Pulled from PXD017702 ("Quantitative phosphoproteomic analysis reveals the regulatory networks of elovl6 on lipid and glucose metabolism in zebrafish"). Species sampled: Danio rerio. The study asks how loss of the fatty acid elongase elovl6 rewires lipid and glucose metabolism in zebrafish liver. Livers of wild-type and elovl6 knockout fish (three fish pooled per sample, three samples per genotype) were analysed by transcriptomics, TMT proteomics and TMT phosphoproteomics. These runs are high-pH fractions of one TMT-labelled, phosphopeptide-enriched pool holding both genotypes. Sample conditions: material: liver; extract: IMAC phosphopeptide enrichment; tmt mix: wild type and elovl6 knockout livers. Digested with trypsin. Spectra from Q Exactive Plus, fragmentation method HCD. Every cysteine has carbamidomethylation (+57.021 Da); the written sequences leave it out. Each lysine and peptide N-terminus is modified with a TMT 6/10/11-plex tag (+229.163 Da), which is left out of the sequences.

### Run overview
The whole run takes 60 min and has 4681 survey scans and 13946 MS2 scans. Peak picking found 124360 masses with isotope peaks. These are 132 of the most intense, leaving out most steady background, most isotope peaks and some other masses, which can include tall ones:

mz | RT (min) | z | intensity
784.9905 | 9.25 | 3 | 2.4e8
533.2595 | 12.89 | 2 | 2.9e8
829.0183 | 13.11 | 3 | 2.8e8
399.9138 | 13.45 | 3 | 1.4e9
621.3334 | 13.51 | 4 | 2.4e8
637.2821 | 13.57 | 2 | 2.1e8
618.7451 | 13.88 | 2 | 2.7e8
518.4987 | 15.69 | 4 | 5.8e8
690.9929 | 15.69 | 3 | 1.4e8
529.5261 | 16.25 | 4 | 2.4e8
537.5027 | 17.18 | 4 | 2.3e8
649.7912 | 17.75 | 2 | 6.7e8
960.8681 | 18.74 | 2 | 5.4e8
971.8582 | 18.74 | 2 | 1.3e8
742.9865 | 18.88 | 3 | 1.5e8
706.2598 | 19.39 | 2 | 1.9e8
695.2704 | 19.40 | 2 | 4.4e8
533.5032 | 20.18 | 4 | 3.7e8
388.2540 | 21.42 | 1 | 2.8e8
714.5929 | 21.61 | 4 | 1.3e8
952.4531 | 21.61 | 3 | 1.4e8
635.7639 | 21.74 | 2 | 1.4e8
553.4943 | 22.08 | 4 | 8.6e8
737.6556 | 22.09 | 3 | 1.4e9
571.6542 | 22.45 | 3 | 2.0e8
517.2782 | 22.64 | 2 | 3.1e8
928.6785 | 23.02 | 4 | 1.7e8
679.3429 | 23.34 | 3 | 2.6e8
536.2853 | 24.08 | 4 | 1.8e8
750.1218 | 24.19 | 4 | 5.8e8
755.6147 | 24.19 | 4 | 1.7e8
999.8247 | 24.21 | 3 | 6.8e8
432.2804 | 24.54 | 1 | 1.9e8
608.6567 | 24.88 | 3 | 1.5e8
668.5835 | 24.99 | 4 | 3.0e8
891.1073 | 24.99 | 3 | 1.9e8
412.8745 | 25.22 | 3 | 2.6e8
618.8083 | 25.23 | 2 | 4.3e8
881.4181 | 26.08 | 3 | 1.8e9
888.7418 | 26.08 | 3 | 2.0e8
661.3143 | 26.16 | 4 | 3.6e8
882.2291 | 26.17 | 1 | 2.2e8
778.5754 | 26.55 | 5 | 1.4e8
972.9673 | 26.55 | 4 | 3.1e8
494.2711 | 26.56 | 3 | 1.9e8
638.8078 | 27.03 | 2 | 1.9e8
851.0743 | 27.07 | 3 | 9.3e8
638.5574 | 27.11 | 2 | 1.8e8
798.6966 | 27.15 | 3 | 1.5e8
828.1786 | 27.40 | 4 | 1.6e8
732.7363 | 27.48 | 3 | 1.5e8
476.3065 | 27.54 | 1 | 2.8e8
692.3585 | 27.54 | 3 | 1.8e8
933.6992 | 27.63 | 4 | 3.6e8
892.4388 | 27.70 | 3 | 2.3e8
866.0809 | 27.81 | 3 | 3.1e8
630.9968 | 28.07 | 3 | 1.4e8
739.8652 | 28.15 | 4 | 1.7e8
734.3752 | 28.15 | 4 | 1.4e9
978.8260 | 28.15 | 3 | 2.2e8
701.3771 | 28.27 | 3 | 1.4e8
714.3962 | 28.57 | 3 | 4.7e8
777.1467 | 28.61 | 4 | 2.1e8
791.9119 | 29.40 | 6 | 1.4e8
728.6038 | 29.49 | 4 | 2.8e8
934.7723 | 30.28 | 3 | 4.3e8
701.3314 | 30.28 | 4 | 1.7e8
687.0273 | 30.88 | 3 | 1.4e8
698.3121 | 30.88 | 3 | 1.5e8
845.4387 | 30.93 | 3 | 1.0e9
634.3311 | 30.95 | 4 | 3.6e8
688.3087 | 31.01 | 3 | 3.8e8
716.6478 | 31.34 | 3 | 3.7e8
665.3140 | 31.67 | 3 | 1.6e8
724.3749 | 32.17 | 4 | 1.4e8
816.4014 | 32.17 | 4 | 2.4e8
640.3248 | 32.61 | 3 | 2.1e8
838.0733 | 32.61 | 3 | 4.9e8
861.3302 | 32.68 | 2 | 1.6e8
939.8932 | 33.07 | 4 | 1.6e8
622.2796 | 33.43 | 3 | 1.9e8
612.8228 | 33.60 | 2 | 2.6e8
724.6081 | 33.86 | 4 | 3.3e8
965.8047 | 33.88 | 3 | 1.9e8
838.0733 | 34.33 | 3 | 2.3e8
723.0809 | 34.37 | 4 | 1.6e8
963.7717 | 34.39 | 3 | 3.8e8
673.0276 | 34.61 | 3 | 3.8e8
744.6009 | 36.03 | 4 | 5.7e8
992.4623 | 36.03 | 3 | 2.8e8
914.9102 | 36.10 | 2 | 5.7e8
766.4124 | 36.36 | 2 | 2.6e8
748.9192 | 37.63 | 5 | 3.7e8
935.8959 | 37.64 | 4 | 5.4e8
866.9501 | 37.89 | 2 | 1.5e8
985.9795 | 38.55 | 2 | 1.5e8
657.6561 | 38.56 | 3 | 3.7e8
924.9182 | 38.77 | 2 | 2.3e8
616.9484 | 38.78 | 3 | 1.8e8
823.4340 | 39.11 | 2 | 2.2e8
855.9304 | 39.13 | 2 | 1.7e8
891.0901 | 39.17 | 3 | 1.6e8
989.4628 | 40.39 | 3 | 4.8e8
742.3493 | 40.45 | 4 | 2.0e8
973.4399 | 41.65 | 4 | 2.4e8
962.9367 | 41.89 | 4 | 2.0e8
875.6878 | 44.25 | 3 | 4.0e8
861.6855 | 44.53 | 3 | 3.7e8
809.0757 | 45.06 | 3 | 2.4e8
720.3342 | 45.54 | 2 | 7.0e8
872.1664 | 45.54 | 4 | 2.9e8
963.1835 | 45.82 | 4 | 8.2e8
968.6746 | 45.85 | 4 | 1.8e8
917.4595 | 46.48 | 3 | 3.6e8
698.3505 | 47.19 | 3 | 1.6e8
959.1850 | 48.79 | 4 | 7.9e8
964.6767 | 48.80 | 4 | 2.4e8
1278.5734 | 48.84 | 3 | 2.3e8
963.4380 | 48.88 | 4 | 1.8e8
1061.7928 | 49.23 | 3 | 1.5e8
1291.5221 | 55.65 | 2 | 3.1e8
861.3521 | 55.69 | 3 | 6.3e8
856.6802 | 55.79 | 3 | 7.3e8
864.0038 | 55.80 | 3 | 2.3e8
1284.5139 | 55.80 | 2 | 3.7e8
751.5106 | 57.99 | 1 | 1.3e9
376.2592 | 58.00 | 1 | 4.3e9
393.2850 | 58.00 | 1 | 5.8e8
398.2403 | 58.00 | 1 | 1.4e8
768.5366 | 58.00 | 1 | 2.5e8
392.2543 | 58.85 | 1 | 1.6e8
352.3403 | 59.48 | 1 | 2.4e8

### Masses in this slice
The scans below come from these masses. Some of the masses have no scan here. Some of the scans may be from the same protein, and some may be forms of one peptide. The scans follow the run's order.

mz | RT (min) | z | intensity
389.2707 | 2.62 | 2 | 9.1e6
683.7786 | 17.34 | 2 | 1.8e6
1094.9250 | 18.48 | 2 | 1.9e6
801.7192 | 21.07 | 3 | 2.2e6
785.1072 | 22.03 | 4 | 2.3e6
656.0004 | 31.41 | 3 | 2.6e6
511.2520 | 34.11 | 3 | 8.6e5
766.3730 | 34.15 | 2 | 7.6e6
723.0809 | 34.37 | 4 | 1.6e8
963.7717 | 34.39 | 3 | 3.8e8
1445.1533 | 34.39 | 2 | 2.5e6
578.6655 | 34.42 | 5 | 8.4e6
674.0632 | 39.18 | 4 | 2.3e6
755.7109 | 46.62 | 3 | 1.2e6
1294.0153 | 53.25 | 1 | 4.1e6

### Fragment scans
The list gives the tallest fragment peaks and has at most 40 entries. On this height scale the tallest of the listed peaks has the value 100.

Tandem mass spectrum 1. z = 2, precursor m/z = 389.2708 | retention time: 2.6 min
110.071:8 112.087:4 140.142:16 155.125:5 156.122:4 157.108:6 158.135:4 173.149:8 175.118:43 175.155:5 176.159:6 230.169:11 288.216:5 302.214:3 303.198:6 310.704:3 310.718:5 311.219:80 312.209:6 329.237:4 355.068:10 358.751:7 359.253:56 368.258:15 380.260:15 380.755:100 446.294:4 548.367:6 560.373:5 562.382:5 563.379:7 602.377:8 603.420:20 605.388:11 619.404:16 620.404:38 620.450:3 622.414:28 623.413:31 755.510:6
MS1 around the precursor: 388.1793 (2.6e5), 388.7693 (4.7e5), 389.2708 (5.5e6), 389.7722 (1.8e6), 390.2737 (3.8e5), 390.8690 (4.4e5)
Best match: not identified

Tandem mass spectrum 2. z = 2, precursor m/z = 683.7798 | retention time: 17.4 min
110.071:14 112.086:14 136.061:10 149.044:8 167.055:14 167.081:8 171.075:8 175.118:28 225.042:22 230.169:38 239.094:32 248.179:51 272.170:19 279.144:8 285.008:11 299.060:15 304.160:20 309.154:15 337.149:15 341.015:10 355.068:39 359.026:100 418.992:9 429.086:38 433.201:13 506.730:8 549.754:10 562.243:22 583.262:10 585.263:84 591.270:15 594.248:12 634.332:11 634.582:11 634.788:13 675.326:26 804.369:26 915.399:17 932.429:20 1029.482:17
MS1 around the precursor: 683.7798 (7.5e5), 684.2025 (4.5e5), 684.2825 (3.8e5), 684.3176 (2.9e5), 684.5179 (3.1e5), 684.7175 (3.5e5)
Best match: no reliable match

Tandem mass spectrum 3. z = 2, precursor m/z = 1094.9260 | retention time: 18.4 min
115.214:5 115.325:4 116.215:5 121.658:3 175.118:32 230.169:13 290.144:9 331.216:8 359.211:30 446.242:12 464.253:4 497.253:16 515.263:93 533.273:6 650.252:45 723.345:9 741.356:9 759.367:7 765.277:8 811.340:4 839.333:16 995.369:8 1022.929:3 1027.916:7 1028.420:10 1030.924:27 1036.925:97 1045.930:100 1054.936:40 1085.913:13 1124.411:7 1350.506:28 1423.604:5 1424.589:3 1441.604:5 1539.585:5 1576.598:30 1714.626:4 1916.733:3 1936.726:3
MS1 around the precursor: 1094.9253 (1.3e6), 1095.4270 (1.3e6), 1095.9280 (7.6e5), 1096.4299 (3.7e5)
Best match: ESS[Phospho]PEPEETEDACEDR (99%)
Annotation:
115.214 5 ?
115.325 4 ?
116.215 5 ?
121.658 3 ?
175.118 32 y1
230.169 13 tag ion
290.144 9 y2
331.216 8 a1
359.211 30 b1
446.242 12 b2
464.253 4 ?
497.253 16 ?
515.263 93 b3-H3PO4
533.273 6 ?
650.252 45 y5
723.345 9 ?
741.356 9 b5-H3PO4
759.367 7 ?
765.277 8 y6
811.340 4 a5
839.333 16 b5
995.369 8 y8
1022.929 3 ?
1027.916 7 ?
1028.420 10 ?
1030.924 27 ?
1036.925 97 ?
1045.930 100 p-H3PO4++
1054.936 40 ?
1085.913 13 p-H2O++
1124.411 7 y9
1350.506 28 y11
1423.604 5 ?
1424.589 3 ?
1441.604 5 b11-H3PO4
1539.585 5 b11
1576.598 30 y13
1714.626 4 ?
1916.733 3 b15-H3PO4
1936.726 3 ?

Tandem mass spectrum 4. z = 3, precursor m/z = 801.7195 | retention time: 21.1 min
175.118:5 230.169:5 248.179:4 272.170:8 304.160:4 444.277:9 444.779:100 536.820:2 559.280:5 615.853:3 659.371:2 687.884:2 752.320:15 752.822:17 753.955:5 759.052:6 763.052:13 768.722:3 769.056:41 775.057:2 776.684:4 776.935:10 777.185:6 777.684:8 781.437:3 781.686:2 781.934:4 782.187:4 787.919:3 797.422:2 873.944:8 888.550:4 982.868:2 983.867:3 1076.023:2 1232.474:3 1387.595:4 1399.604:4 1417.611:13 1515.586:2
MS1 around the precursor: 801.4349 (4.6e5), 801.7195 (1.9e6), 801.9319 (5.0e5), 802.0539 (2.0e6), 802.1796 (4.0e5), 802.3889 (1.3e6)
Best match: SKVDPSASSGAEGDVSS[Phospho]ER (70%) or SKVDPSASSGAEGDVS[Phospho]SER (30%)
Annotation for the leading candidate:
175.118 5 y1
230.169 5 tag ion
248.179 4 ?
272.170 8 ?
304.160 4 y2
444.277 9 ?
444.779 100 b4++
536.820 2 b6++
559.280 5 y5-H3PO4
615.853 3 b8++
659.371 2 b9++
687.884 2 b10++
752.320 15 ?
752.822 17 ?
753.955 5 ?
759.052 6 ?
763.052 13 ?
768.722 3 ?
769.056 41 p-H3PO4+++
775.057 2 ?
776.684 4 ?
776.935 10 ?
777.185 6 ?
777.684 8 ?
781.437 3 ?
781.686 2 ?
781.934 4 ?
782.187 4 ?
787.919 3 b12++
797.422 2 ?
873.944 8 b14++
888.550 4 b4
982.868 2 ?
983.867 3 ?
1076.023 2 ?
1232.474 3 ?
1387.595 4 ?
1399.604 4 ?
1417.611 13 y15-H3PO4
1515.586 2 y15

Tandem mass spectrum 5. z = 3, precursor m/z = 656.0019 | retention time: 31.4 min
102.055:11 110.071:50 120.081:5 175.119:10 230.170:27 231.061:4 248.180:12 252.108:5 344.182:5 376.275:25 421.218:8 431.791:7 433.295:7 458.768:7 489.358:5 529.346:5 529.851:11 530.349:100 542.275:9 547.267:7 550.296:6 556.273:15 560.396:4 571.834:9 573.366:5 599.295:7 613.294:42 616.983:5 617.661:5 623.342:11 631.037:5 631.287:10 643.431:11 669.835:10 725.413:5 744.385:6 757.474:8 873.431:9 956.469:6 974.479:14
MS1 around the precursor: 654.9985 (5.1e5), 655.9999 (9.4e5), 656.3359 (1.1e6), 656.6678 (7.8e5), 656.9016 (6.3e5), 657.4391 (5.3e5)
Best match: SNLS[Phospho]METHNIPGK (55%) or S[Phospho]NLSMETHNIPGK (40%)
Annotation for the leading candidate:
102.055 11 E immonium
110.071 50 H immonium
120.081 5 ?
175.119 10 ?
230.170 27 tag ion
231.061 4 ?
248.180 12 ?
252.108 5 HN internal
344.182 5 ?
376.275 25 y1
421.218 8 ?
431.791 7 ?
433.295 7 y2
458.768 7 ?
489.358 5 ?
529.346 5 ?
529.851 11 ?
530.349 100 y3
542.275 9 ?
547.267 7 ?
550.296 6 ?
556.273 15 b8-H3PO4++
560.396 4 ?
571.834 9 ?
573.366 5 ?
599.295 7 ?
613.294 42 b9-H3PO4++
616.983 5 ?
617.661 5 ?
623.342 11 p-H3PO4+++
631.037 5 ?
631.287 10 ?
643.431 11 y4
669.835 10 b10-H3PO4++
725.413 5 ?
744.385 6 b5-H3PO4
757.474 8 y5
873.431 9 b6-H3PO4
956.469 6 ?
974.479 14 b7-H3PO4

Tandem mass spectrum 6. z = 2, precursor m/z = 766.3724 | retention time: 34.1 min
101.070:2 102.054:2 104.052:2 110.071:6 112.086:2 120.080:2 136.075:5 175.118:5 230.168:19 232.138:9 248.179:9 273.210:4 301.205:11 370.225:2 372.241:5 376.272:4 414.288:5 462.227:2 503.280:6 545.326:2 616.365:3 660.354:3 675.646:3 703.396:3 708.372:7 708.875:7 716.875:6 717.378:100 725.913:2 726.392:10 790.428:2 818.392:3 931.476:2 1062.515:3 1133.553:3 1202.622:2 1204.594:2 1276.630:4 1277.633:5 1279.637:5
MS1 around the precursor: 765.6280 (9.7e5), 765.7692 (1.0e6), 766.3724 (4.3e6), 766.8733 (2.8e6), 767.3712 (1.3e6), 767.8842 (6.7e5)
Best match: AAMLSSLS[Phospho]TEGR (90%)
Annotation:
101.070 2 ?
102.054 2 E immonium
104.052 2 M immonium
110.071 6 ?
112.086 2 R-NH3 immonium
120.080 2 ?
136.075 5 ?
175.118 5 y1
230.168 19 tag ion
232.138 9 y2
248.179 9 ?
273.210 4 a1
301.205 11 b1
370.225 2 ?
372.241 5 b2
376.272 4 ?
414.288 5 ?
462.227 2 y4
503.280 6 b3
545.326 2 ?
616.365 3 b4
660.354 3 ?
675.646 3 ?
703.396 3 b5
708.372 7 ?
708.875 7 ?
716.875 6 ?
717.378 100 p-H3PO4++
725.913 2 ?
726.392 10 ?
790.428 2 b6
818.392 3 y8-H3PO4
931.476 2 y9-H3PO4
1062.515 3 y10-H3PO4
1133.553 3 y11-H3PO4
1202.622 2 b10-H3PO4
1204.594 2 ?
1276.630 4 ?
1277.633 5 ?
1279.637 5 ?

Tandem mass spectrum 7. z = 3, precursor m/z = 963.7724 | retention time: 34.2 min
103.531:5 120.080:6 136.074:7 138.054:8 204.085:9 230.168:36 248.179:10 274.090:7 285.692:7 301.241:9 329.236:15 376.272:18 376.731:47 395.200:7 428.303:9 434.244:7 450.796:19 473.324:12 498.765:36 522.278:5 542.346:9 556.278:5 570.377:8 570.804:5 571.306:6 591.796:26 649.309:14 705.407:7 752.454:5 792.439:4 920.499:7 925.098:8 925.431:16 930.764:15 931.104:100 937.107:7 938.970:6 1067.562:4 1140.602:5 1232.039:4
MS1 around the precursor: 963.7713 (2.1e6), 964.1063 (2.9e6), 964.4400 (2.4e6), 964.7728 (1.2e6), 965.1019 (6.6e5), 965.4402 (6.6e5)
Best match: VVNYSQFNES[Phospho]DDADEDYGRK (99%)
Annotation:
103.531 5 ?
120.080 6 F immonium
136.074 7 Y immonium
138.054 8 ?
204.085 9 ?
230.168 36 tag ion
248.179 10 ?
274.090 7 ?
285.692 7 ?
301.241 9 a1
329.236 15 b1
376.272 18 y1
376.731 47 y4++
395.200 7 ?
428.303 9 b2
434.244 7 y5++
450.796 19 ?
473.324 12 ?
498.765 36 y6++
522.278 5 ?
542.346 9 b3
556.278 5 y7++
570.377 8 ?
570.804 5 ?
571.306 6 ?
591.796 26 y8++
649.309 14 y9++
705.407 7 b4
752.454 5 y4
792.439 4 b5
920.499 7 b6
925.098 8 ?
925.431 16 ?
930.764 15 ?
931.104 100 p-H3PO4+++
937.107 7 ?
938.970 6 ?
1067.562 4 b7
1140.602 5 ?
1232.039 4 y19-H3PO4++

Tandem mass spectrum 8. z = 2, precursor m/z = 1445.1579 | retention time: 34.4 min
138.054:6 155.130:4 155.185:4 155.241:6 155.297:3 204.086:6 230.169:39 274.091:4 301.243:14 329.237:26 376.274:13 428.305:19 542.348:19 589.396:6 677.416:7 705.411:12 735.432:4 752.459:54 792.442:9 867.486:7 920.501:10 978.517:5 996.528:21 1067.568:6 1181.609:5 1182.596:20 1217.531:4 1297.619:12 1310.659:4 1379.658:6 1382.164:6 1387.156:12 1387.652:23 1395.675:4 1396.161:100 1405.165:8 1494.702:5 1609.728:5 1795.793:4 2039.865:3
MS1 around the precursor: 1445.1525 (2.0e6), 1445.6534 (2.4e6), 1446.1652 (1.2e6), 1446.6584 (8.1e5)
Same neutral mass as scan 7, in a different charge state and at about the same time. Shared peaks include scan 7's b2, b3, b4, b5, b6, b7, y1 and y4.
Best match: VVNYSQFNES[Phospho]DDADEDYGRK (99%)
Annotation:
138.054 6 ?
155.130 4 ?
155.185 4 ?
155.241 6 ?
155.297 3 ?
204.086 6 ?
230.169 39 tag ion
274.091 4 ?
301.243 14 a1
329.237 26 b1
376.274 13 y1
428.305 19 b2
542.348 19 b3
589.396 6 y3
677.416 7 a4
705.411 12 b4
735.432 4 y4-NH3
752.459 54 y4
792.442 9 b5
867.486 7 y5
920.501 10 b6
978.517 5 y6-H2O
996.528 21 y6
1067.568 6 b7
1181.609 5 b8
1182.596 20 y8
1217.531 4 ?
1297.619 12 y9
1310.659 4 b9
1379.658 6 ?
1382.164 6 ?
1387.156 12 ?
1387.652 23 ?
1395.675 4 ?
1396.161 100 p-H3PO4++
1405.165 8 ?
1494.702 5 b11-H3PO4
1609.728 5 b12-H3PO4
1795.793 4 b14-H3PO4
2039.865 3 b16-H3PO4

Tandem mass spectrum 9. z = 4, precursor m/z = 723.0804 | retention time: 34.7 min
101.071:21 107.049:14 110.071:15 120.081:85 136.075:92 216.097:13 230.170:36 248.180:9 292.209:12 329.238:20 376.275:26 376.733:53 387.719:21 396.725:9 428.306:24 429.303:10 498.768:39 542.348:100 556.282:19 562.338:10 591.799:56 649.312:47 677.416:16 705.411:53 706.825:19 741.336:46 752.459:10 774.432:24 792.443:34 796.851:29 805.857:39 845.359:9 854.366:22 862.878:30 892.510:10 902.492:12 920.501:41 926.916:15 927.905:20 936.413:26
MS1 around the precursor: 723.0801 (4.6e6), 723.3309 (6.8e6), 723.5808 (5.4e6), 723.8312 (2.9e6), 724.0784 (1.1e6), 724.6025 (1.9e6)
The same neutral mass as scan 7, in a different charge state and at about the same time. Recurring here: scan 7's b6, y1, y4, y4++, y6++, y7++, y8++ and y9++.
Best match: VVNYSQFNES[Phospho]DDADEDYGRK (99%)
Annotation:
101.071 21 Q immonium
107.049 14 ?
110.071 15 ?
120.081 85 F immonium
136.075 92 Y immonium
216.097 13 SQ internal
230.170 36 tag ion
248.180 9 ?
292.209 12 ?
329.238 20 b1
376.275 26 y1
376.733 53 y4++
387.719 21 ?
396.725 9 ?
428.306 24 b2
429.303 10 ?
498.768 39 y6++
542.348 100 b3
556.282 19 y7++
562.338 10 ?
591.799 56 y8++
649.312 47 y9++
677.416 16 a4
705.411 53 b4
706.825 19 y10++
741.336 46 y11-H3PO4++
752.459 10 y4
774.432 24 b5-H2O
792.443 34 b5
796.851 29 ?
805.857 39 y12-H3PO4++
845.359 9 ?
854.366 22 ?
862.878 30 y13-H3PO4++
892.510 10 a6
902.492 12 b6-H2O
920.501 41 b6
926.916 15 ?
927.905 20 ?
936.413 26 y14-H3PO4++

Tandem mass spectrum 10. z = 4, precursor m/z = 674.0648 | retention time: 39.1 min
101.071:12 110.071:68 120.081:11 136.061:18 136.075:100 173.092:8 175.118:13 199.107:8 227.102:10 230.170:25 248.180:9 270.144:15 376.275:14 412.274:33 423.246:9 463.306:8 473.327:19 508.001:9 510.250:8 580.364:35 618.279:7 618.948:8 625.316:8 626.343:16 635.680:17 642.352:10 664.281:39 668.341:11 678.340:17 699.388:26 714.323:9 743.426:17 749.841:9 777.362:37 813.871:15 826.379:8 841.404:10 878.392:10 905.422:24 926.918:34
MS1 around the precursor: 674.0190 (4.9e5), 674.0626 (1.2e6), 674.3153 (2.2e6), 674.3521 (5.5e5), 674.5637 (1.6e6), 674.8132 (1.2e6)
Best match: T[Phospho]VPS[Phospho]NPHYFFYCLQSSK (25%) or T[Phospho]VPSNPHYFFYCLQS[Phospho]SK (10%) or T[Phospho]VPSNPHY[Phospho]FFYCLQSSK (5%) or TVPS[Phospho]NPHYFFYCLQS[Phospho]SK (5%)
Annotation for the leading candidate:
101.071 12 Q immonium
110.071 68 H immonium
120.081 11 F immonium
136.061 18 ?
136.075 100 Y immonium
173.092 8 ?
175.118 13 ?
199.107 8 ?
227.102 10 ?
230.170 25 tag ion
248.180 9 ?
270.144 15 ?
376.275 14 y1
412.274 33 b2-H3PO4
423.246 9 ?
463.306 8 y2
473.327 19 ?
508.001 9 ?
510.250 8 b2
580.364 35 ?
618.279 7 ?
618.948 8 ?
625.316 8 ?
626.343 16 ?
635.680 17 ?
642.352 10 ?
664.281 39 ?
668.341 11 ?
678.340 17 ?
699.388 26 ?
714.323 9 ?
743.426 17 ?
749.841 9 ?
777.362 37 ?
813.871 15 ?
826.379 8 ?
841.404 10 ?
878.392 10 ?
905.422 24 ?
926.918 34 ?

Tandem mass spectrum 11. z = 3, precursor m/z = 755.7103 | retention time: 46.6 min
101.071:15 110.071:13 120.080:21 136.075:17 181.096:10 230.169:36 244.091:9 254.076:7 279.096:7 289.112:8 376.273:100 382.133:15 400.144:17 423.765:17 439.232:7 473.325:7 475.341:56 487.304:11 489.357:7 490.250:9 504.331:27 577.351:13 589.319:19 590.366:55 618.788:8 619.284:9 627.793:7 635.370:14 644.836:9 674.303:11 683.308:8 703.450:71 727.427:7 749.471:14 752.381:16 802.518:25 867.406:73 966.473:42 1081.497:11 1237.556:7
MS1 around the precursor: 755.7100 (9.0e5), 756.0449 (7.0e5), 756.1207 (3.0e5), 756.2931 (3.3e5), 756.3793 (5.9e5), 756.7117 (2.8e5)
Best match: MEVYDVDS[Phospho]SQVLDVK (50%) or MEVYDVDSS[Phospho]QVLDVK (45%)
Annotation for the leading candidate:
101.071 15 Q immonium
110.071 13 ?
120.080 21 ?
136.075 17 Y immonium
181.096 10 ?
230.169 36 tag ion
244.091 9 ?
254.076 7 ?
279.096 7 YD internal
289.112 8 ?
376.273 100 y1
382.133 15 ?
400.144 17 ?
423.765 17 ?
439.232 7 ?
473.325 7 ?
475.341 56 y2
487.304 11 ?
489.357 7 ?
490.250 9 b2
504.331 27 ?
577.351 13 ?
589.319 19 b3
590.366 55 y3
618.788 8 ?
619.284 9 ?
627.793 7 ?
635.370 14 ?
644.836 9 ?
674.303 11 ?
683.308 8 ?
703.450 71 y4
727.427 7 ?
749.471 14 ?
752.381 16 b4
802.518 25 y5
867.406 73 b5
966.473 42 b6
1081.497 11 b7
1237.556 7 b9-H3PO4

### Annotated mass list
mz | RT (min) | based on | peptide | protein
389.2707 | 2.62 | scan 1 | unlabelled | -
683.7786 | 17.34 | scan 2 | unlabelled | -
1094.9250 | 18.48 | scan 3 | ESS[Phospho]PEPEETEDACEDR | recql5
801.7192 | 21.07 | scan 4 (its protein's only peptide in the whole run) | SKVDPSASSGAEGDVSS[Phospho]ER (site uncertain) | dtd1 (rests on one peptide)
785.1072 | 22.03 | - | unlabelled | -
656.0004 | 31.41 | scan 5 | SNLS[Phospho]METHNIPGK (site uncertain) | f11r.2
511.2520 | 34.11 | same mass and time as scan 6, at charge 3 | AAMLSSLS[Phospho]TEGR | szt2
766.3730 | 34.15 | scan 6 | AAMLSSLS[Phospho]TEGR | szt2
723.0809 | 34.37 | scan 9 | VVNYSQFNES[Phospho]DDADEDYGRK | nucks1a
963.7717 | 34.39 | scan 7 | VVNYSQFNES[Phospho]DDADEDYGRK | nucks1a
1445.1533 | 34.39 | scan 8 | VVNYSQFNES[Phospho]DDADEDYGRK | nucks1a
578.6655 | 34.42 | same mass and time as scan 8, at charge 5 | VVNYSQFNES[Phospho]DDADEDYGRK | nucks1a
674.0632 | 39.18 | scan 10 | T[Phospho]VPS[Phospho]NPHYFFYCLQSSK (only a guess) | szt2, if the peptide is right
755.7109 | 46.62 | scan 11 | MEVYDVDS[Phospho]SQVLDVK (site uncertain) | f11r.2
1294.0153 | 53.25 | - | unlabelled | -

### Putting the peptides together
- Scans 5 and 11: 2 peptides of Junctional adhesion molecule A (f11r.2, A3KNL2). These scans cover residues 221-248 of its 294 residues.